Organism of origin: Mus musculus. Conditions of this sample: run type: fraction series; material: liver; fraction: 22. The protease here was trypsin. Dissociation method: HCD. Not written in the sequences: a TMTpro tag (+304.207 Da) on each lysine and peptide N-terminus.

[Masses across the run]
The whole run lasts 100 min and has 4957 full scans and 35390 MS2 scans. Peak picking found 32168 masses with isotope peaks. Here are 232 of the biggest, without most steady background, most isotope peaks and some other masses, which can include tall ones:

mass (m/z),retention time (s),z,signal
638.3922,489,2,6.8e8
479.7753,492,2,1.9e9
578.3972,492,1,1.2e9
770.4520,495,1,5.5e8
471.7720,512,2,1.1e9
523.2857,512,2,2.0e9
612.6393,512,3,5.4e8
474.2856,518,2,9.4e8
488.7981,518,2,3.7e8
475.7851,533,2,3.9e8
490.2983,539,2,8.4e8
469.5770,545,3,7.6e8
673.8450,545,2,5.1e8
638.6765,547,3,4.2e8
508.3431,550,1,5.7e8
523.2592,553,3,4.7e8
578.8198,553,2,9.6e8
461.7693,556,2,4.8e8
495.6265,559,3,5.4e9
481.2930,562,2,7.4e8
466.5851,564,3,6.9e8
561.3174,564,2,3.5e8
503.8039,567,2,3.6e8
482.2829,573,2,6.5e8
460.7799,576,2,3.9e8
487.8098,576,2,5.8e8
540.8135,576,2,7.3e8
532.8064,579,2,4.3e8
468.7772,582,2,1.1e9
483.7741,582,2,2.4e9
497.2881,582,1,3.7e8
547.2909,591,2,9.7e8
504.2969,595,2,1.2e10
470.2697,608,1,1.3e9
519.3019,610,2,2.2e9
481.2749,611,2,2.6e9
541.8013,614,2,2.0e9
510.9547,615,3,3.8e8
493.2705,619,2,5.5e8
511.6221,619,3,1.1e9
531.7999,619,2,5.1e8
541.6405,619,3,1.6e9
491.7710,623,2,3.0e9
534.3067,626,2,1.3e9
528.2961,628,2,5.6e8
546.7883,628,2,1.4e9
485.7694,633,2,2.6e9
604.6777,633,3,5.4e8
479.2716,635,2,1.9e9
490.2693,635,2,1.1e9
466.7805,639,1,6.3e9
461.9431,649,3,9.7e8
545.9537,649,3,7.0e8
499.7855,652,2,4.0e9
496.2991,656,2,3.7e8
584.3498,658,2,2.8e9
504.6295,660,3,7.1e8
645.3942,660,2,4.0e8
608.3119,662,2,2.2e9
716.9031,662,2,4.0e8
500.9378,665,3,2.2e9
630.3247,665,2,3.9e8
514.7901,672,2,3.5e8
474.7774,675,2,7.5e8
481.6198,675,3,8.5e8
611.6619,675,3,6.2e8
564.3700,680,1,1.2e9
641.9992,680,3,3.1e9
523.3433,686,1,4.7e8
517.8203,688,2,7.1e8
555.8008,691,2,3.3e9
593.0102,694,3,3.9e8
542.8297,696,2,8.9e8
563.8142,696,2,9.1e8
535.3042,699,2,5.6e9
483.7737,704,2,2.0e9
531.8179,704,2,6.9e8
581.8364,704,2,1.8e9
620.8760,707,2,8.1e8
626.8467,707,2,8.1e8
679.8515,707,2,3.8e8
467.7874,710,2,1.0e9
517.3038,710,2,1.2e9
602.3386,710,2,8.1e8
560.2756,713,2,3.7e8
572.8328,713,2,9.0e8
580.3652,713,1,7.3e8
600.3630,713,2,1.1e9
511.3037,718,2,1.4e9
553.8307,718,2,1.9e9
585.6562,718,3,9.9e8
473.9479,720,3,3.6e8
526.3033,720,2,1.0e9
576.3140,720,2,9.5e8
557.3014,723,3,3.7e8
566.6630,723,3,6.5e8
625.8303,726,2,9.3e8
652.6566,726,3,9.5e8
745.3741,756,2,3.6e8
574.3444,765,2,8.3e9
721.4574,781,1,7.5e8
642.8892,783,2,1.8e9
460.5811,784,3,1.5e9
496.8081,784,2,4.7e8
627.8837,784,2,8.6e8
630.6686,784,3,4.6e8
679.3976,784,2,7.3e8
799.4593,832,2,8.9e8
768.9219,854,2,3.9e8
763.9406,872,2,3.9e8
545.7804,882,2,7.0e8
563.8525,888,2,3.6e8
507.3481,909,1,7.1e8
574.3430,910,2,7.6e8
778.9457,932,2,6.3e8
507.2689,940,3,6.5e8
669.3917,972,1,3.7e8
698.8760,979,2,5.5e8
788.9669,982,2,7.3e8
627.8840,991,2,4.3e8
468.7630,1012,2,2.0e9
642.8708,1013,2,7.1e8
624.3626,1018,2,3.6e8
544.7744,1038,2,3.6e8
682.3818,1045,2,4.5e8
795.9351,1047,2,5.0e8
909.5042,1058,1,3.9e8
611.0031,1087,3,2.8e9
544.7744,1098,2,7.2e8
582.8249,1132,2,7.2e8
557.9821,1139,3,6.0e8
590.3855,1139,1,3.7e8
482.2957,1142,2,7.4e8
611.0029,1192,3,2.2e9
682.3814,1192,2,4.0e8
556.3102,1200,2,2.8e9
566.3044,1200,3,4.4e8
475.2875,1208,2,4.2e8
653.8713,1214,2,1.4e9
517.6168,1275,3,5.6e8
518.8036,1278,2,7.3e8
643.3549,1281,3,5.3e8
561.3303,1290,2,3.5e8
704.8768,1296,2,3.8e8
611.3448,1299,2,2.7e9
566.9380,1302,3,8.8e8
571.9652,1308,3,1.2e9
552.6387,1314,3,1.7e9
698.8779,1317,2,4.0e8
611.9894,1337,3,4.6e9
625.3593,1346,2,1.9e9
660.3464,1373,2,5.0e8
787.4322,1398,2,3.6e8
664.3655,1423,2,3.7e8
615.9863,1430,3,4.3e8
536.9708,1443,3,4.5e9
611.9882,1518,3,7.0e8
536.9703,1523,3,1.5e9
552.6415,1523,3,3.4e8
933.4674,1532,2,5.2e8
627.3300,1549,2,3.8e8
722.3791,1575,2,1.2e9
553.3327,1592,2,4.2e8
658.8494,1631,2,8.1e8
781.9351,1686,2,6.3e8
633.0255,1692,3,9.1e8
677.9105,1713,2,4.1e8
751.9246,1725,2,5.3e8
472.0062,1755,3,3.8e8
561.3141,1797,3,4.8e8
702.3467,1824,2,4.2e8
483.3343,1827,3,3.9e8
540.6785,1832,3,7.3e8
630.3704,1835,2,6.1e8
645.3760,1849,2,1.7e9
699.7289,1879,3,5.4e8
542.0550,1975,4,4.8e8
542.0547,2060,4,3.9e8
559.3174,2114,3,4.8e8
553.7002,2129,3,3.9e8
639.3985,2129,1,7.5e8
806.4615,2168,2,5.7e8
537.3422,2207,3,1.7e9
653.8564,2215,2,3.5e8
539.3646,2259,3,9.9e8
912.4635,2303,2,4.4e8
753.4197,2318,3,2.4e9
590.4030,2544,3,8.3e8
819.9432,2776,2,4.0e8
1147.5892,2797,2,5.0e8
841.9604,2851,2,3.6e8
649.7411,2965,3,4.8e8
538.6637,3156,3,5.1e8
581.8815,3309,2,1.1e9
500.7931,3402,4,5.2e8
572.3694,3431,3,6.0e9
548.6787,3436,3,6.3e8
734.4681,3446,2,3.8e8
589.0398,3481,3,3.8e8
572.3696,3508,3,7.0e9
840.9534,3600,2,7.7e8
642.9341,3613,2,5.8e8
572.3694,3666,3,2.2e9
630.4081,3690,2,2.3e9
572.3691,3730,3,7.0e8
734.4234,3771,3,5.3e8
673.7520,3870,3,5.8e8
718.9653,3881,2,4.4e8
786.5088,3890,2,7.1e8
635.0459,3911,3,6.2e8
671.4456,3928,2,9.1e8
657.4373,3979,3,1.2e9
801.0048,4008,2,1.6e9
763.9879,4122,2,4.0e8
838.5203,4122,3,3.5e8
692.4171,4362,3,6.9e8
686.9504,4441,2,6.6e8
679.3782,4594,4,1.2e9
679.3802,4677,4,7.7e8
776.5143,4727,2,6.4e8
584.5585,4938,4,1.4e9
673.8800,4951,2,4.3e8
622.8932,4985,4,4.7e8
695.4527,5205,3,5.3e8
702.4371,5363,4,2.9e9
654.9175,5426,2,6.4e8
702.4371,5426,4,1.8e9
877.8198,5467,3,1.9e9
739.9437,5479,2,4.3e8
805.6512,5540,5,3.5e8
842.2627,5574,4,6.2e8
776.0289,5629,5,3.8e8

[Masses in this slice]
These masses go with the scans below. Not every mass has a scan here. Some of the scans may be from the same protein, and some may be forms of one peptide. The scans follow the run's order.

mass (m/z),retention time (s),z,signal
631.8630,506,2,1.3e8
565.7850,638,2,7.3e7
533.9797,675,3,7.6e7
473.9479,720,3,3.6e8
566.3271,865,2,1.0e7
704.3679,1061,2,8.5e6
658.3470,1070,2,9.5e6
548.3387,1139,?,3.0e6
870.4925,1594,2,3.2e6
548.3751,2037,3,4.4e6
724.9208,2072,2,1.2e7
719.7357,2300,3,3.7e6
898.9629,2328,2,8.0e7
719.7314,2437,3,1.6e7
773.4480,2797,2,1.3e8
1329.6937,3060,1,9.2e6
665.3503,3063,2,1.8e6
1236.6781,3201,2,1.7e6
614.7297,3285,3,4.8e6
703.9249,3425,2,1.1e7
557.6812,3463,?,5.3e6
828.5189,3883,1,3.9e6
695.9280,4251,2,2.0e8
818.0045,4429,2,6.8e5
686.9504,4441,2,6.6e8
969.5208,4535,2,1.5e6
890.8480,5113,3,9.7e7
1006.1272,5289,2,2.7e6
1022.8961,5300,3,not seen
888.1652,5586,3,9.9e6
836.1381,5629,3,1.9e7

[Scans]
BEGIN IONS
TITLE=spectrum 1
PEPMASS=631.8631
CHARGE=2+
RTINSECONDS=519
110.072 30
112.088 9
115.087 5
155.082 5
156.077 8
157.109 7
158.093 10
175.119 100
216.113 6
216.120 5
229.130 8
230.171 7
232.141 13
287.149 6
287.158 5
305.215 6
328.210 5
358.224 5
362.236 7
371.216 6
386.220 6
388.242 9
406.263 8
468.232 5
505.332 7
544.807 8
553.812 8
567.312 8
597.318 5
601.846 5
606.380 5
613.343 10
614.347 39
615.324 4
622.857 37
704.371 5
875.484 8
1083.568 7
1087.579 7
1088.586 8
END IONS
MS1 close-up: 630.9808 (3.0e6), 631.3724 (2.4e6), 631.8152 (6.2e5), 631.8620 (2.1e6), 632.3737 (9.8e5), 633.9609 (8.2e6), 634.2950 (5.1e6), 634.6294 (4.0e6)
Peak annotations: {"175.119": "y1 +R", "388.242": "y3 +GR", "406.263": "b1 +T", "505.332": "b2 +V", "606.380": "b3 +T", "875.484": "b6 +GPD", "544.807": "b8 2+ +GR", "157.109": "y1-H2O", "158.093": "y1-NH3", "371.216": "y3-NH3", "622.857": "precursor-H2O 2+", "155.082": "int(GP)", "112.088": "immonium R-NH3", "305.215": "whole tag"}
Rank 1: TVTGPDGRR
Probability correct: 0.95
Not ruled out: none in contention
From: Fibrinogen alpha chain (Fga, E9PV24)

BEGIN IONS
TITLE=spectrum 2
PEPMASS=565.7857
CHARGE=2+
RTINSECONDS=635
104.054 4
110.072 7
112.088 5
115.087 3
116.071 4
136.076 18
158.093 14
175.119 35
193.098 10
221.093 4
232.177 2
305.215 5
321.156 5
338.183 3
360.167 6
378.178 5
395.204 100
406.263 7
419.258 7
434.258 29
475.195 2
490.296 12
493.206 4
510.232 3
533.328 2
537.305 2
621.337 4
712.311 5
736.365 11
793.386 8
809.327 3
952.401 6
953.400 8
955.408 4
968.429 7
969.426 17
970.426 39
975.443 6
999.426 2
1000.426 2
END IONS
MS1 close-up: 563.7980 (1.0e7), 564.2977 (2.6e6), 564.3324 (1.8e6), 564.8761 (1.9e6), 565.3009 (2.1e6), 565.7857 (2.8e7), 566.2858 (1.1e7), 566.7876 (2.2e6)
Peak annotations: {"175.119": "y1 +R", "338.183": "y2 +Y", "395.204": "y3 +G", "510.232": "y4 +D", "712.311": "y6 +AM", "419.258": "b1 +N", "490.296": "b2 +A", "621.337": "b3 +M", "736.365": "b4 +D", "793.386": "b5 +G", "158.093": "y1-NH3", "321.156": "y2-NH3", "378.178": "y3-NH3", "493.206": "y4-NH3", "193.098": "int(GY-CO)", "221.093": "int(GY)", "104.054": "immonium M", "112.088": "immonium R-NH3", "136.076": "immonium Y", "305.215": "whole tag"}
Rank 1: NAMDGYR
Probability correct: 0.99
Not ruled out: none in contention
From: Phospholipid-transporting ATPase 11C (Atp11c, Q9QZW0)

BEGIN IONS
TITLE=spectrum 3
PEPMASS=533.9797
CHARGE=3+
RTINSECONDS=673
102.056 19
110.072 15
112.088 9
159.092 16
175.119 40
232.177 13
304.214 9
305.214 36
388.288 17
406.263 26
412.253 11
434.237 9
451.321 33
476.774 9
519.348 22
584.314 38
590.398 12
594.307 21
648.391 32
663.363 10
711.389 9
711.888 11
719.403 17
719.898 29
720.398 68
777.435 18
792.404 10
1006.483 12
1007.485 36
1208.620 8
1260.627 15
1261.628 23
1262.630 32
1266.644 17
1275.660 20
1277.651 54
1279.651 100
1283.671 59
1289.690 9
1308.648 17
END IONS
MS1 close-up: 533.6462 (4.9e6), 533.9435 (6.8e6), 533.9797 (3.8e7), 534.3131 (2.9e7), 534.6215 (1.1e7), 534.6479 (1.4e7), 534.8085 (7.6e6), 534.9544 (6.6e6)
Peak annotations: {"451.321": "y1 +K", "304.214": "y2 2+ +R", "412.253": "y4 2+ +SE", "476.774": "y5 2+ +E", "406.263": "b1 +T", "519.348": "b2 +I", "648.391": "b3 +E", "777.435": "b4 +E", "590.398": "y2-NH3", "102.056": "immonium E", "112.088": "immonium R-NH3", "305.214": "whole tag"}
Rank 1: TIEESERK
Probability correct: 0.99
Not ruled out: none in contention
From: Phospholipid-transporting ATPase 11C (Atp11c, Q9QZW0)

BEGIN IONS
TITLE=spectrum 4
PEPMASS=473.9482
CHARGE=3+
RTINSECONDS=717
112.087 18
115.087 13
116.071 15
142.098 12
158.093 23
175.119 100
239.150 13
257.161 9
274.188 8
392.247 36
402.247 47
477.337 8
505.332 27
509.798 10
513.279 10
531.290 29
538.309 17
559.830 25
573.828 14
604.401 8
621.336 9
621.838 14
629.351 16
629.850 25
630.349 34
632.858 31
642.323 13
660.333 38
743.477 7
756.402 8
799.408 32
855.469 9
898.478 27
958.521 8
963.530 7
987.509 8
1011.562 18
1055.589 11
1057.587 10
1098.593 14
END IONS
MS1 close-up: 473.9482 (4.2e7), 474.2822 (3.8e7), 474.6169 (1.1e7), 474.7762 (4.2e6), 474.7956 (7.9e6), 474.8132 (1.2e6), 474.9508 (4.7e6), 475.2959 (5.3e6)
Peak annotations: {"175.119": "y1 +R", "274.188": "y2 +V", "402.247": "y4 +GA", "531.290": "y5 +E", "660.333": "y6 +E", "392.247": "b1 +S", "505.332": "b2 +I", "604.401": "b3 +V", "509.798": "b6 2+ +REE", "538.309": "b7 2+ +G", "573.828": "b8 2+ +A", "158.093": "y1-NH3", "257.161": "y2-NH3", "513.279": "y5-H2O", "642.323": "y6-H2O", "799.408": "y7-NH3", "898.478": "y8-NH3", "1011.562": "y9-NH3", "743.477": "b4-NH3", "477.337": "a2", "112.087": "immonium R-NH3"}
Rank 1: SIVREEGAVR
Probability correct: 0.99
Not ruled out: none in contention
From: Mitochondrial coenzyme A transporter SLC25A42 (Slc25a42, Q8R0Y8)

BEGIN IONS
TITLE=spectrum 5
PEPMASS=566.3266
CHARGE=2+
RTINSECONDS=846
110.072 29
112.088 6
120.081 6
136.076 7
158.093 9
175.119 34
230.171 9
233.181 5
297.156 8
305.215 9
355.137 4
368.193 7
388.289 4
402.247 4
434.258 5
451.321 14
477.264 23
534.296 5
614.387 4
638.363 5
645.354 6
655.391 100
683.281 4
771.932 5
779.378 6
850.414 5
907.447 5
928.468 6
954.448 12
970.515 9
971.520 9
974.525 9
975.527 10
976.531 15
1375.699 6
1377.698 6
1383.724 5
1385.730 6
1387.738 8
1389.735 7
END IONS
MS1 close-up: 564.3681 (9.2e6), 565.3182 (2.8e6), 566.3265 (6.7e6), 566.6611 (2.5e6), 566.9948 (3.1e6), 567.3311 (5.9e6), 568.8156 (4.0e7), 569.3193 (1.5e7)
Peak annotations: {"175.119": "y1 +R", "655.391": "y6", "477.264": "b2 +GD", "645.354": "b4 +PA", "158.093": "y1-NH3", "638.363": "y6-NH3", "297.156": "int(PAQ)", "368.193": "int(PAQA)", "112.088": "immonium R-NH3", "305.215": "whole tag"}
Rank 1: GDPAQALR
Probability correct: 0.90
Not ruled out: none in contention
From: Transmembrane protein 102 (Tmem102, Q3UPR7)

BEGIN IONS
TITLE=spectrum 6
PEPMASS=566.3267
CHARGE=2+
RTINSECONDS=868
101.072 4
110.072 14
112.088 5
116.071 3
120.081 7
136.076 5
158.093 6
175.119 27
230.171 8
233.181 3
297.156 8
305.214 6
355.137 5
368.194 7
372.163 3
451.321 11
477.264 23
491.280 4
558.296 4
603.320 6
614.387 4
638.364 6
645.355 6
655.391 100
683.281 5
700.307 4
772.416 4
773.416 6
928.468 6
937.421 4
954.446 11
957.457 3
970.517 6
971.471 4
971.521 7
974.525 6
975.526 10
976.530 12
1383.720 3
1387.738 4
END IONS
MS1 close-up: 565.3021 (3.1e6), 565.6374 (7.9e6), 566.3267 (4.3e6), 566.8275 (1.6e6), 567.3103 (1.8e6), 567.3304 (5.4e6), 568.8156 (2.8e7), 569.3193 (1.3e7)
Same precursor as scan 5 and at about the same time. Shared peaks include scan 5's b2, b4, y1 and y6.
Peak annotations: {"175.119": "y1 +R", "655.391": "y6", "477.264": "b2 +GD", "645.355": "b4 +PA", "773.416": "b5 +Q", "158.093": "y1-NH3", "638.364": "y6-NH3", "297.156": "int(PAQ)", "368.194": "int(PAQA)", "101.072": "immonium Q", "112.088": "immonium R-NH3", "305.214": "whole tag"}
Rank 1: GDPAQALR
Probability correct: 0.98
Not ruled out: none in contention
From: Transmembrane protein 102 (Tmem102, Q3UPR7)

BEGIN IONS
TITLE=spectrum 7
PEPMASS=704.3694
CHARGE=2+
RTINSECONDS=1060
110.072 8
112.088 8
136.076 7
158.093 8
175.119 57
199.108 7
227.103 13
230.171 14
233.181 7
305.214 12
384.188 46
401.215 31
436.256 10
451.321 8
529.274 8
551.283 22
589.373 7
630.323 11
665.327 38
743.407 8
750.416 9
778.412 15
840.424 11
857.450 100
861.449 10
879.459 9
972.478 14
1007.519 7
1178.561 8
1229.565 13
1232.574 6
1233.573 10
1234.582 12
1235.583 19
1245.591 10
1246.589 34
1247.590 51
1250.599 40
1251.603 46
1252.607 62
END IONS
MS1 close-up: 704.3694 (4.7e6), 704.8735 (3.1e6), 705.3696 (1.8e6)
Peak annotations: {"175.119": "y1 +R", "401.215": "y3 +PE", "529.274": "y4 +Q", "630.323": "y5 +T", "743.407": "y6 +I", "857.450": "y7 +N", "972.478": "y8 +D", "436.256": "b1 +M", "551.283": "b2 +D", "665.327": "b3 +N", "778.412": "b4 +I", "879.459": "b5 +T", "1007.519": "b6 +Q", "158.093": "y1-NH3", "384.188": "y3-NH3", "840.424": "y7-NH3", "861.449": "b5-H2O", "750.416": "a4", "199.108": "int(PE-CO)", "227.103": "int(PE)", "112.088": "immonium R-NH3", "305.214": "whole tag"}
Rank 1: MDNITQPER
Probability correct: 0.99
Not ruled out: none in contention
From: Importin-11 (Ipo11, Q8K2V6)

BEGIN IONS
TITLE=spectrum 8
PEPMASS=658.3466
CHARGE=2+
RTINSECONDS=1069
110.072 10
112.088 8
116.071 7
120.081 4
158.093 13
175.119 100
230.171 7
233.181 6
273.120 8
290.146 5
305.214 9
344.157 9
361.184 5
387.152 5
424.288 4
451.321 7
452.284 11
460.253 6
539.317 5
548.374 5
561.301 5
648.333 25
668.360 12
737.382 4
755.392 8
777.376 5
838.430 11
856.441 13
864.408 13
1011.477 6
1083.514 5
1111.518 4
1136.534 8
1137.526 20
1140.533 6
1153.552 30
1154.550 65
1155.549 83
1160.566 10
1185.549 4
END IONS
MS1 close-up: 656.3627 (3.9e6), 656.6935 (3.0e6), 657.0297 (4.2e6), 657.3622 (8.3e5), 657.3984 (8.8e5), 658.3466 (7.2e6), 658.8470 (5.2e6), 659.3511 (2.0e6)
Peak annotations: {"175.119": "y1 +R", "290.146": "y2 +D", "361.184": "y3 +A", "460.253": "y4 +V", "561.301": "y5 +T", "648.333": "y6 +S", "777.376": "y7 +E", "864.408": "y8 +S", "452.284": "b1 +F", "539.317": "b2 +S", "668.360": "b3 +E", "755.392": "b4 +S", "856.441": "b5 +T", "158.093": "y1-NH3", "273.120": "y2-NH3", "344.157": "y3-NH3", "737.382": "b4-H2O", "838.430": "b5-H2O", "424.288": "a1", "112.088": "immonium R-NH3", "120.081": "immonium F", "305.214": "whole tag"}
Rank 1: FSESTVADR
Probability correct: 0.99
Not ruled out: none in contention
From: Protein Shroom3 (Shroom3, Q9QXN0)

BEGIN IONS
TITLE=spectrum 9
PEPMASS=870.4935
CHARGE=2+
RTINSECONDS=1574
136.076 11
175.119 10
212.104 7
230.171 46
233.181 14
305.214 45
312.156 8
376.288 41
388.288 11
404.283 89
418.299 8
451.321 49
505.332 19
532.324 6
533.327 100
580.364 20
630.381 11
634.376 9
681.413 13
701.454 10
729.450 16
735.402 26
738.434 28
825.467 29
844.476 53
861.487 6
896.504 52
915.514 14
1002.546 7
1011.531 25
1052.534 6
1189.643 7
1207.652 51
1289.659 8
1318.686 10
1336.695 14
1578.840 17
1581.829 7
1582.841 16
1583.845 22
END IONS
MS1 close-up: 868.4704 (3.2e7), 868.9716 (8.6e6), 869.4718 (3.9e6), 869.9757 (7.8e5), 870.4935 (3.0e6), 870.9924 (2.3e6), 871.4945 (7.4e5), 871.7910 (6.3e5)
Peak annotations: {"451.321": "y1 +K", "580.364": "y2 +E", "681.413": "y3 +T", "738.434": "y4 +G", "825.467": "y5 +S", "896.504": "y6 +A", "1011.531": "y7 +D", "1207.652": "y9 +PV", "1336.695": "y10 +E", "404.283": "b1 +V", "533.327": "b2 +E", "630.381": "b3 +P", "729.450": "b4 +V", "844.476": "b5 +D", "915.514": "b6 +A", "1002.546": "b7 +S", "1289.659": "b10 +GTE", "1189.643": "y9-H2O", "1318.686": "y10-H2O", "376.288": "a1", "505.332": "a2", "701.454": "a4", "861.487": "precursor-H2O 2+", "312.156": "int(PVD)", "305.214": "whole tag"}
Rank 1: VEPVDASGTEK
Probability correct: 0.99
Not ruled out: none in contention
From: 4-trimethylaminobutyraldehyde dehydrogenase (Aldh9a1, Q9JLJ2)

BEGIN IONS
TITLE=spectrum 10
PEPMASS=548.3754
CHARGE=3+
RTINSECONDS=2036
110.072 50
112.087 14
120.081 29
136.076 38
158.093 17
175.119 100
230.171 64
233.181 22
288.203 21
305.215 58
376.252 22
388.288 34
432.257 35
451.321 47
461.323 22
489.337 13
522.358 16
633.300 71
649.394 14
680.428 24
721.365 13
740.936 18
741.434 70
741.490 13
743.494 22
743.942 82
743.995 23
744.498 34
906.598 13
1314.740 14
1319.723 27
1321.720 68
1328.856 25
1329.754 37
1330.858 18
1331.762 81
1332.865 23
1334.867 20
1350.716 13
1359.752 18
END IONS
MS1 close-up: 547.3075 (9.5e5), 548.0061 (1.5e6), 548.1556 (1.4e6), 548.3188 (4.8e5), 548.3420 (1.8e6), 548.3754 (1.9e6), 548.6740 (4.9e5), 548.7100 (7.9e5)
Peak annotations: {"451.321": "y1 +K", "522.358": "y2 +A", "680.428": "y4 +SA", "906.598": "y6 +LL", "305.215": "whole tag"}
Rank 1: KLLSAAK
Probability correct: 0.90
Not ruled out: none in contention
From: Talin-1 (Tln1, P26039)

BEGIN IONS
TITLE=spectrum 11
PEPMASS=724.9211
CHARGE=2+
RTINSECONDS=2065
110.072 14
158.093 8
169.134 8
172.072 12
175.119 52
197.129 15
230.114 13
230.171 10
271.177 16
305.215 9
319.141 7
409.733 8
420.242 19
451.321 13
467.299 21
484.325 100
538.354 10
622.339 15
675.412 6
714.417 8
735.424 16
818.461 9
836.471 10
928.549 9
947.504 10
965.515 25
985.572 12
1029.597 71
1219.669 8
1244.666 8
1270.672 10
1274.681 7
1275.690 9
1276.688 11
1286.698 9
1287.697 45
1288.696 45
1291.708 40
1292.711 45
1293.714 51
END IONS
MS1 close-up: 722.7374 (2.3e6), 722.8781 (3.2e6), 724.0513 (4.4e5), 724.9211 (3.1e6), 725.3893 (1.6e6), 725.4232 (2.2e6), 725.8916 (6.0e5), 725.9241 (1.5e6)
Peak annotations: {"175.119": "y1 +R", "484.325": "y4 +PVI", "714.417": "y6 +TE", "928.549": "y8 +TL", "1029.597": "y9 +T", "420.242": "b1 +D", "622.339": "b3 +TT", "735.424": "b4 +L", "836.471": "b5 +T", "965.515": "b6 +E", "158.093": "y1-NH3", "271.177": "y2-NH3", "467.299": "y4-NH3", "818.461": "b5-H2O", "947.504": "b6-H2O", "169.134": "int(PV-CO)", "197.129": "int(PV)", "305.215": "whole tag"}
Rank 1: DTTLTEPVIR
Probability correct: 0.99
Not ruled out: none in contention
From: Serine/threonine-protein phosphatase 2A 56 kDa regulatory subunit alpha isoform (Ppp2r5a, Q6PD03)

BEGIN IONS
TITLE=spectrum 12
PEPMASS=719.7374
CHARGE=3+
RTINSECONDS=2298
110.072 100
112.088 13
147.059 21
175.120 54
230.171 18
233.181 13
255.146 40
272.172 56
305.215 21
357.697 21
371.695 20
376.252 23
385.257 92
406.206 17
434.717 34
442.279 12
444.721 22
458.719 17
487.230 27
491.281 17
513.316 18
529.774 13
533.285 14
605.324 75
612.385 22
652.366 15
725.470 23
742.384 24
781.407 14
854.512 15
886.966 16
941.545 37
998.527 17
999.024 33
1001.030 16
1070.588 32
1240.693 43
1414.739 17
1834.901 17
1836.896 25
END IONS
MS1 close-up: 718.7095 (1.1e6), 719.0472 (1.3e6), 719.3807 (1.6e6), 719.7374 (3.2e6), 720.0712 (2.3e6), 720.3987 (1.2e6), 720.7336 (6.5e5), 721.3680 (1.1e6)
Peak annotations: {"175.120": "y1 +R", "272.172": "y2 +P", "385.257": "y3 +I", "376.252": "b1 +A", "652.366": "b3 +FE", "781.407": "b4 +E", "886.966": "b10 2+", "255.146": "y2-NH3", "112.088": "immonium R-NH3", "305.215": "whole tag"}
Rank 1: AFEEESVEKDIPR
Probability correct: 0.90
Not ruled out: none in contention
From: Chitinase-like protein 3 (Chil3, O35744)

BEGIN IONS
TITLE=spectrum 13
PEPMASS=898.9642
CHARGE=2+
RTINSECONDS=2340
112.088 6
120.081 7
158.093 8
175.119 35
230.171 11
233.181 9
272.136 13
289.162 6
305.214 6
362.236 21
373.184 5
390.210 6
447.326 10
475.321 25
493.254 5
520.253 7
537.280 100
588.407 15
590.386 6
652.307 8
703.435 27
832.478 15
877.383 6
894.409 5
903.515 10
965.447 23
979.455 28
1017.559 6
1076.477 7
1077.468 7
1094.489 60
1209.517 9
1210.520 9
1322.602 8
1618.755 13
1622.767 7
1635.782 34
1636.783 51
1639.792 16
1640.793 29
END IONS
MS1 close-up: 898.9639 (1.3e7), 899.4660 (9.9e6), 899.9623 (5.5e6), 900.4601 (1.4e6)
Peak annotations: {"175.119": "y1 +R", "289.162": "y2 +N", "390.210": "y3 +T", "537.280": "y4 +F", "652.307": "y5 +D", "894.409": "y7 +NQ", "965.447": "y8 +A", "1094.489": "y9 +E", "1209.517": "y10 +D", "1322.602": "y11 +I", "362.236": "b1 +G", "475.321": "b2 +L", "588.407": "b3 +I", "703.435": "b4 +D", "832.478": "b5 +E", "903.515": "b6 +A", "1017.559": "b7 +N", "158.093": "y1-NH3", "272.136": "y2-NH3", "373.184": "y3-NH3", "520.253": "y4-NH3", "877.383": "y7-NH3", "1076.477": "y9-H2O", "1077.468": "y9-NH3", "447.326": "a2", "112.088": "immonium R-NH3", "120.081": "immonium F", "305.214": "whole tag", "1210.520": "y10 isotope"}
Rank 1: GLIDEANQDFTNR
Probability correct: 0.99
Not ruled out: none in contention
From: Fibrinogen alpha chain (Fga, E9PV24)

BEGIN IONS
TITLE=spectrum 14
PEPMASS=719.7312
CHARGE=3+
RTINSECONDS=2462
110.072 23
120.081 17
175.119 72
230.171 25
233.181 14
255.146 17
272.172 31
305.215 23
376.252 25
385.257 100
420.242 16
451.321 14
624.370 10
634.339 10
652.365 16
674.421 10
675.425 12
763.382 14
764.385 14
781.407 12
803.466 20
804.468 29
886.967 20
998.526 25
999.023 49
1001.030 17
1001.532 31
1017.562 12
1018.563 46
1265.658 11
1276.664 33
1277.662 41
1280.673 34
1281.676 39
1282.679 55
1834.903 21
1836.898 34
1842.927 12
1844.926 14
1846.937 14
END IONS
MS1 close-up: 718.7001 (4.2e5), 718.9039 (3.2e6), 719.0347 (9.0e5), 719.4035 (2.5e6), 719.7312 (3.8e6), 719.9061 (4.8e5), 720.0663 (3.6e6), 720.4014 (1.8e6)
The same precursor as scan 12, but 3 min later. Recurring here: that scan's b1, b3, b4, b10 2+, y1, y2 and y3.
Peak annotations: {"175.119": "y1 +R", "272.172": "y2 +P", "385.257": "y3 +I", "624.370": "y8 2+", "376.252": "b1 +A", "652.365": "b3 +FE", "781.407": "b4 +E", "886.967": "b10 2+", "255.146": "y2-NH3", "120.081": "immonium F", "305.215": "whole tag"}
Rank 1: AFEEESVEKDIPR
Probability correct: 0.99
Not ruled out: none in contention
From: Chitinase-like protein 3 (Chil3, O35744)

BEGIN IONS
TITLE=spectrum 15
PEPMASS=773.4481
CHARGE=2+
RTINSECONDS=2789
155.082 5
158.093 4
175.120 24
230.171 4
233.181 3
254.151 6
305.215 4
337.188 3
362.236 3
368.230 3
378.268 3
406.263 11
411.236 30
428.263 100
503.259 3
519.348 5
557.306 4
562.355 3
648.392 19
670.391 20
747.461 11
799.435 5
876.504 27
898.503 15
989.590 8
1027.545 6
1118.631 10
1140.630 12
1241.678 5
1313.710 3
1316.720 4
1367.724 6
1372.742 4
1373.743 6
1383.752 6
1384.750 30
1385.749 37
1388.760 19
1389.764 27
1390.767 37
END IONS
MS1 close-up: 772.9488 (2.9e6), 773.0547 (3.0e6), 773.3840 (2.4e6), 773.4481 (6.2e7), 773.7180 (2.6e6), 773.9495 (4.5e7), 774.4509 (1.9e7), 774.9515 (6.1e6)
Peak annotations: {"175.120": "y1 +R", "428.263": "y4 +PGV", "557.306": "y5 +E", "670.391": "y6 +I", "799.435": "y7 +E", "898.503": "y8 +V", "1027.545": "y9 +E", "1140.630": "y10 +L", "406.263": "b1 +T", "519.348": "b2 +L", "648.392": "b3 +E", "747.461": "b4 +V", "876.504": "b5 +E", "989.590": "b6 +I", "1118.631": "b7 +E", "158.093": "y1-NH3", "411.236": "y4-NH3", "378.268": "a1", "155.082": "int(PG)", "254.151": "int(PGV)", "305.215": "whole tag"}
Rank 1: TLEVEIEPGVR
Probability correct: 0.99
Not ruled out: none in contention
From: DnaJ homolog subfamily B member 11 (Dnajb11, Q99KV1)

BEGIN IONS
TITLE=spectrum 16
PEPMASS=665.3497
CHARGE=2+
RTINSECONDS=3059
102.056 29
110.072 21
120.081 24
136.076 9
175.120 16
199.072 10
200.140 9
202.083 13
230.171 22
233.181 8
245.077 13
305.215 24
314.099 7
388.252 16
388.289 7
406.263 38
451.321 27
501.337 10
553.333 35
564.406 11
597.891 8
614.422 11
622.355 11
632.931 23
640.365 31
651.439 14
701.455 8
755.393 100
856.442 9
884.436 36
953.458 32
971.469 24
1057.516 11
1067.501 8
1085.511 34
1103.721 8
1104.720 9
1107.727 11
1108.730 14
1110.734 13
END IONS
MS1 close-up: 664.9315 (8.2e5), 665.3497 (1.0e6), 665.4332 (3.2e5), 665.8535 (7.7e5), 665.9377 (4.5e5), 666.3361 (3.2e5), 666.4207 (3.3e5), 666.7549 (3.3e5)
Peak annotations: {"406.263": "b1 +T", "553.333": "b2 +F", "640.365": "b3 +S", "755.393": "b4 +D", "884.436": "b5 +E", "971.469": "b6 +S", "1085.511": "b7 +N", "622.355": "b3-H2O", "953.458": "b6-H2O", "1067.501": "b7-H2O", "856.442": "a5", "1057.516": "a7", "202.083": "int(SN)", "245.077": "int(DE)", "102.056": "immonium E", "120.081": "immonium F", "305.215": "whole tag"}
Rank 1: TFSDESNIL
Probability correct: 0.99
Not ruled out: none in contention
From: Phospholipid-transporting ATPase 11C (Atp11c, Q9QZW0)

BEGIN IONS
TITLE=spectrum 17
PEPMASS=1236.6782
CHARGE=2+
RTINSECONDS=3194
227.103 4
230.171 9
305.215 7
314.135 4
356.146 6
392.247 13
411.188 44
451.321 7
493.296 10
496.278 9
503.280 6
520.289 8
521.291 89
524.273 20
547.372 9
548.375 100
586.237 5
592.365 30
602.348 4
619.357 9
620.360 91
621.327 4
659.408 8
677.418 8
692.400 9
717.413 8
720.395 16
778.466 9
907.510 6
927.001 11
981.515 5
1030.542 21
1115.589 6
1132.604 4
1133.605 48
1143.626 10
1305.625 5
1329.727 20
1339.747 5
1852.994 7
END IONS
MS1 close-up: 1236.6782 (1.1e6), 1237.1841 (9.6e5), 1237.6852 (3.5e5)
Peak annotations: {"451.321": "y1 +K", "548.375": "y2 +P", "677.418": "y3 +E", "778.466": "y4 +T", "907.510": "y5 +E", "1133.605": "y7 +PE", "1329.727": "y9 +PV", "1852.994": "y14", "927.001": "y14 2+", "392.247": "b1 +S", "521.291": "b2 +E", "620.360": "b3 +V", "717.413": "b4 +P", "1030.542": "b7 +PTD", "1143.626": "b8 +I", "1339.747": "b10 +PV", "659.408": "y3-H2O", "1115.589": "y7-H2O", "503.280": "b2-H2O", "602.348": "b3-H2O", "493.296": "a2", "592.365": "a3", "227.103": "int(PE)", "314.135": "int(PTD)", "356.146": "int(PEE)", "411.188": "int(PPTD)", "524.273": "int(PPTDI)", "586.237": "int(PEETE)", "621.327": "int(PPTDIP)", "305.215": "whole tag"}
Rank 1: SEVPPTDIPVPEETEPK
Probability correct: 0.99
Not ruled out: none in contention
From: Glucosidase 2 subunit beta (Prkcsh, O08795)

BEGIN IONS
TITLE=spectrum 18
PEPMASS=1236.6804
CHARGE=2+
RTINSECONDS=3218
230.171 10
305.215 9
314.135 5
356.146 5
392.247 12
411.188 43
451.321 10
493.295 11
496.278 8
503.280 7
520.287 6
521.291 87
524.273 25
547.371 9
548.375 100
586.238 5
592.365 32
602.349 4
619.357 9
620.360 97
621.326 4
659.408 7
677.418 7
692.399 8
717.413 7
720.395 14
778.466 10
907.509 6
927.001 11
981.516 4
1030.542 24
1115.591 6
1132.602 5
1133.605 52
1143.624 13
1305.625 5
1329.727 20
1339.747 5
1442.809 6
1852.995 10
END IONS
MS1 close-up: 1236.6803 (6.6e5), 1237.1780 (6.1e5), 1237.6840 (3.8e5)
Same precursor as scan 17 and at about the same time. Recurring here: scan 17's y2, y3, y4, y5, y7, y9, y14 and y14 2+.
Peak annotations: {"451.321": "y1 +K", "548.375": "y2 +P", "677.418": "y3 +E", "778.466": "y4 +T", "907.509": "y5 +E", "1133.605": "y7 +PE", "1329.727": "y9 +PV", "1442.809": "y10 +I", "1852.995": "y14", "927.001": "y14 2+", "392.247": "b1 +S", "521.291": "b2 +E", "620.360": "b3 +V", "717.413": "b4 +P", "1030.542": "b7 +PTD", "1143.624": "b8 +I", "1339.747": "b10 +PV", "659.408": "y3-H2O", "1115.591": "y7-H2O", "503.280": "b2-H2O", "602.349": "b3-H2O", "493.295": "a2", "592.365": "a3", "314.135": "int(PTD)", "356.146": "int(PEE)", "411.188": "int(PPTD)", "524.273": "int(PPTDI)", "586.238": "int(PEETE)", "621.326": "int(PPTDIP)", "305.215": "whole tag"}
Rank 1: SEVPPTDIPVPEETEPK
Probability correct: 0.99
Not ruled out: none in contention
From: Glucosidase 2 subunit beta (Prkcsh, O08795)

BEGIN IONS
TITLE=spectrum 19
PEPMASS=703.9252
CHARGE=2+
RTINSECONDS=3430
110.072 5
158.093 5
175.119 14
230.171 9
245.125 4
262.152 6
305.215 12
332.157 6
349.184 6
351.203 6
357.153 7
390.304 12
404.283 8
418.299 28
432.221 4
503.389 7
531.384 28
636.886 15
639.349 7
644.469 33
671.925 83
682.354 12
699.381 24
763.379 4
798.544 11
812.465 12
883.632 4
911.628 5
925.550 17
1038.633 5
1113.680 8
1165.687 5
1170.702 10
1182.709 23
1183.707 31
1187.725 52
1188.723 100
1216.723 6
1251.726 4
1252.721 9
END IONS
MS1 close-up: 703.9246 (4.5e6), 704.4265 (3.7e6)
Peak annotations: {"175.119": "y1 +R", "262.152": "y2 +S", "349.184": "y3 +S", "763.379": "y7", "418.299": "b1 +L", "531.384": "b2 +I", "644.469": "b3 +L", "798.544": "b5 +PG", "911.628": "b6 +L", "158.093": "y1-NH3", "245.125": "y2-NH3", "332.157": "y3-NH3", "432.221": "y4-CH4SO", "699.381": "y7-CH4SO", "812.465": "y8-CH4SO", "925.550": "y9-CH4SO", "390.304": "a1", "503.389": "a2", "883.632": "a6", "671.925": "precursor-CH4SO 2+", "305.215": "whole tag"}
Rank 1: LILPGLM[Oxidation]SSR
Probability correct: 0.99
Not ruled out: none in contention
From: a variant or close relative of Methanethiol oxidase (Selenbp1, P17563)

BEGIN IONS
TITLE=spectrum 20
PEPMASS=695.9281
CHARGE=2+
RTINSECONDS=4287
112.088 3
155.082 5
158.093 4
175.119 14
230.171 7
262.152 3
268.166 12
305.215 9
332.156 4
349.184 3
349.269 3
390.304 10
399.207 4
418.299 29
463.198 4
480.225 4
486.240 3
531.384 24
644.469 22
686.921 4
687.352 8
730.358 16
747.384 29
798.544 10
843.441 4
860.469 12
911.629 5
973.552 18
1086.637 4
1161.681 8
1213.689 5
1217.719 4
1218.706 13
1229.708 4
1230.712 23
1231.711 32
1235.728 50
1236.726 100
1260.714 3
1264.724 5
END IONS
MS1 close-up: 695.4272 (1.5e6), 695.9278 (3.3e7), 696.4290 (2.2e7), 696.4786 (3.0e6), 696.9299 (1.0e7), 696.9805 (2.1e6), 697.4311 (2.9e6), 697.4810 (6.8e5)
Compared with scan 19, the neutral mass is about 15.99 Da lighter. The peaks in common include scan 19's b1, b2, b3, b5, b6, y1, y2 and y3. Shifted by that mass: that scan's y7 to 747.384.
Peak annotations: {"175.119": "y1 +R", "262.152": "y2 +S", "349.184": "y3 +S", "480.225": "y4 +M", "747.384": "y7 +PGL", "860.469": "y8 +L", "973.552": "y9 +I", "418.299": "b1 +L", "531.384": "b2 +I", "644.469": "b3 +L", "798.544": "b5 +PG", "911.629": "b6 +L", "158.093": "y1-NH3", "332.156": "y3-NH3", "463.198": "y4-NH3", "730.358": "y7-NH3", "843.441": "y8-NH3", "390.304": "a1", "686.921": "precursor-H2O 2+", "155.082": "int(PG)", "268.166": "int(LPG)", "399.207": "int(PGLM)", "486.240": "int(PGLMS)", "112.088": "immonium R-NH3", "305.215": "whole tag"}
Rank 1: LILPGLMSSR
Probability correct: 0.99
Not ruled out: none in contention
From: a variant or close relative of Methanethiol oxidase (Selenbp1, P17563)

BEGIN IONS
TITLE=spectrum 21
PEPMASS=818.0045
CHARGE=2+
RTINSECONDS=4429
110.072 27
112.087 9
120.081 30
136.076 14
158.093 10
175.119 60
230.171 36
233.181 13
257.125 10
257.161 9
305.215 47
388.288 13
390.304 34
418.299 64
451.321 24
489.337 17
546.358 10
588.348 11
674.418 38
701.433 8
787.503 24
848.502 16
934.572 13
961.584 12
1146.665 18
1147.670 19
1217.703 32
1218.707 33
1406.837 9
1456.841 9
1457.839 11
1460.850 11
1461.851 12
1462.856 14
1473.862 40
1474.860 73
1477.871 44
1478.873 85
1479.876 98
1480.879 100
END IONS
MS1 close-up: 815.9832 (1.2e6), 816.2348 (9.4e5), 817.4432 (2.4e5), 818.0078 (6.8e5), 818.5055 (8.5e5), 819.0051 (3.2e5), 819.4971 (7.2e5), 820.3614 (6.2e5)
Peak annotations: {"175.119": "y1 +R", "588.348": "y6", "701.433": "y7 +L", "848.502": "y8 +F", "961.584": "y9 +I", "1146.665": "y11 +GQ", "1217.703": "y12 +A", "418.299": "b1 +L", "489.337": "b2 +A", "546.358": "b3 +G", "674.418": "b4 +Q", "787.503": "b5 +I", "934.572": "b6 +F", "158.093": "y1-NH3", "257.161": "y2-NH3", "390.304": "a1", "257.125": "int(AGQ)", "112.087": "immonium R-NH3", "120.081": "immonium F", "305.215": "whole tag", "1147.670": "y11 isotope", "1218.707": "y12 isotope"}
Rank 1: LAGQIFLGGSIVR
Probability correct: 0.99
Not ruled out: none in contention
From: Methanethiol oxidase (Selenbp1, P17563)

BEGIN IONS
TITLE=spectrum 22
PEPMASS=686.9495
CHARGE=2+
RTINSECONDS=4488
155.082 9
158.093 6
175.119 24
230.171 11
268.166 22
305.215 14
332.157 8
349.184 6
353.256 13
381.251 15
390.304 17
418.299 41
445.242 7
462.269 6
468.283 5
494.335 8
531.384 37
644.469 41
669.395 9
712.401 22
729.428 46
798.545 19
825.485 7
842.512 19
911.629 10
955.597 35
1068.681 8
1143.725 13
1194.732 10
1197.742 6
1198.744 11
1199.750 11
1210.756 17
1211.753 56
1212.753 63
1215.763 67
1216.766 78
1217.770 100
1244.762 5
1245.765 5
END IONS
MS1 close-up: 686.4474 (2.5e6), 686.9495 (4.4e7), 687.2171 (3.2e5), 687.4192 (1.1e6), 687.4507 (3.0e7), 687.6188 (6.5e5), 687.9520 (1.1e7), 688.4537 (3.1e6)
Peak annotations: {"175.119": "y1 +R", "349.184": "y3 +SS", "462.269": "y4 +I", "729.428": "y7 +PGL", "842.512": "y8 +L", "955.597": "y9 +I", "418.299": "b1 +L", "531.384": "b2 +I", "644.469": "b3 +L", "798.545": "b5 +PG", "911.629": "b6 +L", "158.093": "y1-NH3", "332.157": "y3-NH3", "445.242": "y4-NH3", "712.401": "y7-NH3", "825.485": "y8-NH3", "390.304": "a1", "268.166": "int(LPG)", "381.251": "int(ILPG)", "468.283": "int(PGLIS)", "305.215": "whole tag"}
Rank 1: LILPGLISSR
Probability correct: 0.99
Not ruled out: none in contention
From: Methanethiol oxidase (Selenbp1, P17563) (or a close relative)

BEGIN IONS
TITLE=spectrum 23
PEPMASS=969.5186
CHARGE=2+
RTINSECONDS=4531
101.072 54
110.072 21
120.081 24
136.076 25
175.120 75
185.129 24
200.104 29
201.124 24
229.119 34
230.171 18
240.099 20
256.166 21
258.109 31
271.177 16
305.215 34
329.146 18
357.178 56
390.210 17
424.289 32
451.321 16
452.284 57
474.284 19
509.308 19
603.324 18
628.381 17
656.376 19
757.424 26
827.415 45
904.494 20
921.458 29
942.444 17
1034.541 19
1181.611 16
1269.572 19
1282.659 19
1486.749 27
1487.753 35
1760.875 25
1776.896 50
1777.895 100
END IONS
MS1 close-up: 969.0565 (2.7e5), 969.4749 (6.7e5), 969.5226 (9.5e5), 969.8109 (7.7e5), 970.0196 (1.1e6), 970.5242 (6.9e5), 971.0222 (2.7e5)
Peak annotations: {"175.120": "y1 +R", "921.458": "y8", "1034.541": "y9 +L", "1181.611": "y10 +F", "1282.659": "y11 +T", "1486.749": "y13 +GF", "452.284": "b1 +F", "509.308": "b2 +G", "656.376": "b3 +F", "757.424": "b4 +T", "904.494": "b5 +F", "1487.753": "b11", "271.177": "y2-NH3", "424.289": "a1", "628.381": "a3", "101.072": "immonium Q", "120.081": "immonium F", "136.076": "immonium Y", "305.215": "whole tag"}
Rank 1: FGFTFLGNQNGYIR
Probability correct: 0.99
Not ruled out: none in contention
From: Phospholipid-transporting ATPase 11C (Atp11c, Q9QZW0)

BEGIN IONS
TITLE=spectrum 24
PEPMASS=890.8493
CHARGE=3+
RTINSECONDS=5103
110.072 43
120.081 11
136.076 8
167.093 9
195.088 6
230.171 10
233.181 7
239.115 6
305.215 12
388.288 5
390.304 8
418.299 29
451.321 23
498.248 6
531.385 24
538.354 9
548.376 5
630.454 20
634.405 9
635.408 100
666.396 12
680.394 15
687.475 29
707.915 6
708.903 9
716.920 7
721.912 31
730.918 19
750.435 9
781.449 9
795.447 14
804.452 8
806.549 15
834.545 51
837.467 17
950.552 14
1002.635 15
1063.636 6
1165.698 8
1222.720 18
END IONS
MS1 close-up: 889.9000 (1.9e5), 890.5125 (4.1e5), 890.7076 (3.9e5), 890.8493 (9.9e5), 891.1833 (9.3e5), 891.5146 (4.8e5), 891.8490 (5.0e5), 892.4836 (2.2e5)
Peak annotations: {"451.321": "y1 +K", "538.354": "y2 +S", "635.408": "y3 +P", "750.435": "y4 +D", "837.467": "y5 +S", "950.552": "y6 +L", "1063.636": "y7 +I", "418.299": "b1 +L", "531.385": "b2 +I", "630.454": "b3 +V", "687.475": "b4 +G", "834.545": "b5 +F", "1002.635": "b7 +PA", "1165.698": "b8 +Y", "1222.720": "b9 +G", "680.394": "b10 2+ +H", "730.918": "b11 2+ +T", "804.452": "b12 2+ +F", "721.912": "b11-H2O 2+", "795.447": "b12-H2O 2+", "390.304": "a1", "806.549": "a5", "167.093": "int(GH-CO)", "195.088": "int(GH)", "239.115": "int(HT)", "110.072": "immonium H", "120.081": "immonium F", "136.076": "immonium Y", "305.215": "whole tag"}
Rank 1: LIVGFPAYGHTFILSDPSK
Probability correct: 0.99
Not ruled out: none in contention
From: Chitinase-like protein 3 (Chil3, O35744) (or a close relative)

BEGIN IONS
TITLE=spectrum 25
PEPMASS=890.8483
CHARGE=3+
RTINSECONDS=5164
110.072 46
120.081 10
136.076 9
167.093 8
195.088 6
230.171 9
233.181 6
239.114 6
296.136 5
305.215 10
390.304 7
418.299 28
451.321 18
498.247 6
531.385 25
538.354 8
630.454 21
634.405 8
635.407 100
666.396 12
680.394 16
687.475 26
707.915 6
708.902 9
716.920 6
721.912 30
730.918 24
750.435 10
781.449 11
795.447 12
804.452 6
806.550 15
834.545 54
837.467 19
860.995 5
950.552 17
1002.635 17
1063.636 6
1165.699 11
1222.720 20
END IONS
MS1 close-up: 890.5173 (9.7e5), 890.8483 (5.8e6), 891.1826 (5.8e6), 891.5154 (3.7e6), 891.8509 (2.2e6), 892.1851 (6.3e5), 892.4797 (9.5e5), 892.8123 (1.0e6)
Same precursor as scan 24. The peaks in common include scan 24's b12 2+, y1, y2, y3, y4, y5, y6 and y7.
Peak annotations: {"451.321": "y1 +K", "538.354": "y2 +S", "635.407": "y3 +P", "750.435": "y4 +D", "837.467": "y5 +S", "950.552": "y6 +L", "1063.636": "y7 +I", "418.299": "b1 +L", "531.385": "b2 +I", "630.454": "b3 +V", "687.475": "b4 +G", "834.545": "b5 +F", "1002.635": "b7 +PA", "1165.699": "b8 +Y", "1222.720": "b9 +G", "680.394": "b10 2+ +H", "730.918": "b11 2+ +T", "804.452": "b12 2+ +F", "860.995": "b13 2+ +I", "721.912": "b11-H2O 2+", "795.447": "b12-H2O 2+", "390.304": "a1", "806.550": "a5", "167.093": "int(GH-CO)", "195.088": "int(GH)", "239.114": "int(HT)", "296.136": "int(GHT)", "110.072": "immonium H", "120.081": "immonium F", "136.076": "immonium Y", "305.215": "whole tag"}
Rank 1: LIVGFPAYGHTFILSDPSK
Probability correct: 0.99
Not ruled out: none in contention
From: Chitinase-like protein 3 (Chil3, O35744) (or a close relative)

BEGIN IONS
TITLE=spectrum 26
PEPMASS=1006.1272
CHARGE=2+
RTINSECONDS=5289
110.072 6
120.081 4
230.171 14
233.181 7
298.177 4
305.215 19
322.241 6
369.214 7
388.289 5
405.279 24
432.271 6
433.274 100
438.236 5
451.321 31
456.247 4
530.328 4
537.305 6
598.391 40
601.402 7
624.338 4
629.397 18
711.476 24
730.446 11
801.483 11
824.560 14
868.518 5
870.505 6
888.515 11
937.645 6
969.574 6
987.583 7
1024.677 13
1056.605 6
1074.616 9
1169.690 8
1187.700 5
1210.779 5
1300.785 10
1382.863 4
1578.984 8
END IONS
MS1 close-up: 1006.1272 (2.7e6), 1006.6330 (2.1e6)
Peak annotations: {"451.321": "y1 +K", "598.391": "y2 +F", "711.476": "y3 +I", "824.560": "y4 +L", "937.645": "y5 +L", "1024.677": "y6 +S", "1210.779": "y8 +SV", "1382.863": "y10 +TA", "1578.984": "y12 +PV", "433.274": "b1 +Q", "530.328": "b2 +P", "629.397": "b3 +V", "730.446": "b4 +T", "801.483": "b5 +A", "888.515": "b6 +S", "987.583": "b7 +V", "1074.616": "b8 +S", "1187.700": "b9 +L", "1300.785": "b10 +L", "870.505": "b6-H2O", "969.574": "b7-H2O", "1056.605": "b8-H2O", "1169.690": "b9-H2O", "405.279": "a1", "601.402": "a3", "298.177": "int(PVT)", "369.214": "int(PVTA)", "456.247": "int(PVTAS)", "120.081": "immonium F", "305.215": "whole tag"}
Rank 1: QPVTASVSLLIFK
Probability correct: 0.99
Not ruled out: none in contention
From: Enoyl-[acyl-carrier-protein] reductase, mitochondrial (Mecr, Q9DCS3)

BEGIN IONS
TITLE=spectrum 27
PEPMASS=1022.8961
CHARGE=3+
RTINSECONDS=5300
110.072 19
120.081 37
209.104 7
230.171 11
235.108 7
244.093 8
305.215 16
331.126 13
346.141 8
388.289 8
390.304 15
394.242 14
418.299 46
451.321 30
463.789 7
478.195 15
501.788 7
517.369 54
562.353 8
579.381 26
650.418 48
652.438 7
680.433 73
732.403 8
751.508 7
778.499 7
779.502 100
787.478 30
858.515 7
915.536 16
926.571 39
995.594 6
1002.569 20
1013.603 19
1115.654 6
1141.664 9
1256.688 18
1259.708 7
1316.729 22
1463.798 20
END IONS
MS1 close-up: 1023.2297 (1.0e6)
Peak annotations: {"451.321": "y1 +K", "579.381": "y2 +Q", "650.418": "y3 +A", "787.478": "y4 +H", "394.242": "y4 2+", "858.515": "y5 +A", "915.536": "y6 +G", "1002.569": "y7 +S", "501.788": "y7 2+", "1115.654": "y8 +L", "1259.708": "y10 +GS", "1316.729": "y11 +G", "1463.798": "y12 +F", "732.403": "y12 2+", "418.299": "b1 +L", "517.369": "b2 +V", "680.433": "b3 +Y", "779.502": "b4 +V", "926.571": "b5 +F", "1013.603": "b6 +S", "1141.664": "b7 +Q", "1256.688": "b8 +D", "562.353": "y2-NH3", "995.594": "b6-H2O", "390.304": "a1", "652.438": "a3", "751.508": "a4", "209.104": "int(AH)", "235.108": "int(FS)", "244.093": "int(QD)", "331.126": "int(SQD)", "478.195": "int(FSQD)", "110.072": "immonium H", "120.081": "immonium F", "305.215": "whole tag"}
Rank 1: LVYVFSQDFTVFGGSLSGAHAQK
Probability correct: 0.99
Not ruled out: none in contention
From: Propionyl-CoA carboxylase beta chain, mitochondrial (Pccb, Q99MN9)

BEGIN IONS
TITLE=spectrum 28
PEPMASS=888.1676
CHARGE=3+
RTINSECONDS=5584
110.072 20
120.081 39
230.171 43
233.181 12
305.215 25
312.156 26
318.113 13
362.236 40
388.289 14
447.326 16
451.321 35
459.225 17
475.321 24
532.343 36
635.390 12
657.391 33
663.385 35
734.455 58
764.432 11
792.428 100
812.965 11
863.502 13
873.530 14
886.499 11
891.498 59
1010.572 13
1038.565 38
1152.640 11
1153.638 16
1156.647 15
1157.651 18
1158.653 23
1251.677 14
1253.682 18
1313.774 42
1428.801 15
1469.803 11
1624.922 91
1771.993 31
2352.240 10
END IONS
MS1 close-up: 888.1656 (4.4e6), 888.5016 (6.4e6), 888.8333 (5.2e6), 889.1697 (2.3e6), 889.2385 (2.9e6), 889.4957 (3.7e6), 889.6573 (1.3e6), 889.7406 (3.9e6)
Peak annotations: {"451.321": "y1 +K", "734.455": "y3 +PW", "1313.774": "y7", "657.391": "y7 2+", "1428.801": "y8 +D", "764.432": "y9 2+ +V", "1624.922": "y10 +P", "812.965": "y10 2+", "1771.993": "y11 +F", "886.499": "y11 2+", "362.236": "b1 +G", "475.321": "b2 +L", "532.343": "b3 +G", "663.385": "b4 +M", "792.428": "b5 +E", "891.498": "b6 +V", "1038.565": "b7 +F", "873.530": "y4-NH3", "447.326": "a2", "635.390": "a4", "863.502": "a6", "1010.572": "a7", "312.156": "int(PVD)", "318.113": "int(GME)", "459.225": "int(FPVD)", "120.081": "immonium F", "305.215": "whole tag"}
Rank 1: GLGMEVFPVDFIYRPWK
Probability correct: 0.99
Not ruled out: none in contention
From: CCR4-NOT transcription complex subunit 1 (Cnot1, Q6ZQ08)

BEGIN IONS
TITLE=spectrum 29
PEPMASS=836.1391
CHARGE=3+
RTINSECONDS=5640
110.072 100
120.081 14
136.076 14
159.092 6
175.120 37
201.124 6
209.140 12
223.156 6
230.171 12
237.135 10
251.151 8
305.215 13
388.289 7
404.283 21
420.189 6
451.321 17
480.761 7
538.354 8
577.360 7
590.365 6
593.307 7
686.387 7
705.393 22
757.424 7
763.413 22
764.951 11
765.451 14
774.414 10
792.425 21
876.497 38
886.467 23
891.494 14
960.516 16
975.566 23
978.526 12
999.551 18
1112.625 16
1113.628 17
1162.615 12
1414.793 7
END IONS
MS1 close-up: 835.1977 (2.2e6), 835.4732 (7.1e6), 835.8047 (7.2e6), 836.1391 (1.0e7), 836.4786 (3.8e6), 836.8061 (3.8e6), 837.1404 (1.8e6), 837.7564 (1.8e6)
Peak annotations: {"451.321": "y1 +K", "686.387": "b3 +AFY", "757.424": "b4 +A", "886.467": "b5 +E", "999.551": "b6 +L", "1162.615": "b7 +Y", "201.124": "int(IS)", "223.156": "int(HI-CO)", "251.151": "int(HI)", "110.072": "immonium H", "120.081": "immonium F", "136.076": "immonium Y", "305.215": "whole tag"}
Rank 1: AFYAELYHIISSNLEK
Probability correct: 0.90
Not ruled out: none in contention
From: Proteasome activator complex subunit 2 (Psme2, P97372)

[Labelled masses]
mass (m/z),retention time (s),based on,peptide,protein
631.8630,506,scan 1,TVTGPDGRR,Fga
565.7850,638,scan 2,NAMDGYR,Atp11c
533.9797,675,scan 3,TIEESERK,Atp11c
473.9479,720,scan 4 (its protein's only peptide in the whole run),SIVREEGAVR,Slc25a42 (rests on one peptide)
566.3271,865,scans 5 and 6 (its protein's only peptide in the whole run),GDPAQALR,Tmem102 (rests on one peptide)
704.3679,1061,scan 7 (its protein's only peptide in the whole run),MDNITQPER,Ipo11 (rests on one peptide)
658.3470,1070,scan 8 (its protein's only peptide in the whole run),FSESTVADR,Shroom3 (rests on one peptide)
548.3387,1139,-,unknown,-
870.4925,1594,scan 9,VEPVDASGTEK,Aldh9a1
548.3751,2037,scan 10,KLLSAAK,Tln1
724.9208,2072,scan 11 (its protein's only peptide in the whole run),DTTLTEPVIR,Ppp2r5a (rests on one peptide)
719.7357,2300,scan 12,AFEEESVEKDIPR,Chil3
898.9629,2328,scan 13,GLIDEANQDFTNR,Fga
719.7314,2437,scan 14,AFEEESVEKDIPR,Chil3
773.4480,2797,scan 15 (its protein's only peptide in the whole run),TLEVEIEPGVR,Dnajb11 (rests on one peptide)
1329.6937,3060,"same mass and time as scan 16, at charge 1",TFSDESNIL,Atp11c
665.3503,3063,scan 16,TFSDESNIL,Atp11c
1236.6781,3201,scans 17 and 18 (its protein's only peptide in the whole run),SEVPPTDIPVPEETEPK,Prkcsh (rests on one peptide)
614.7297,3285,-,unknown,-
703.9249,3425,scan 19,LILPGLM[Oxidation]SSR,a variant or close relative of Selenbp1
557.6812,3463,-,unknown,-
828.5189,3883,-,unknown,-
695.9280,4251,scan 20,LILPGLMSSR,a variant or close relative of Selenbp1
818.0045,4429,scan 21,LAGQIFLGGSIVR,Selenbp1
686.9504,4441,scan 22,LILPGLISSR,Selenbp1 (or a close relative)
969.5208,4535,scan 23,FGFTFLGNQNGYIR,Atp11c
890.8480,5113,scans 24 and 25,LIVGFPAYGHTFILSDPSK,Chil3 (or a close relative)
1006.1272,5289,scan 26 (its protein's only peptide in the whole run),QPVTASVSLLIFK,Mecr (rests on one peptide)
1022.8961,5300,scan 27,LVYVFSQDFTVFGGSLSGAHAQK,Pccb
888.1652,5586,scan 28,GLGMEVFPVDFIYRPWK,Cnot1
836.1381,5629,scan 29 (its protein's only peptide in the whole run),AFYAELYHIISSNLEK,Psme2 (rests on one peptide)

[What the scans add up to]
- Scans 1 and 13: 2 peptides of Fibrinogen alpha chain (Fga, E9PV24). These scans cover residues 73-85 and 415-423 of its 789 residues.
- Scans 2, 3, 16 and 23: 4 peptides of Phospholipid-transporting ATPase 11C (Atp11c, Q9QZW0). These scans cover residues 508-521, 588-594, 704-711 and 1121-1129 of its 1129 residues.
- Scans 12, 14, 24 and 25: 2 peptides of Chitinase-like protein 3 (Chil3, O35744). These scans cover residues 165-177 and 260-278 of its 398 residues. 1 of the peptides could also come from a close relative.
- Scans 19, 20, 21 and 22: 3 peptides of Methanethiol oxidase (Selenbp1, P17563) or of its close relatives.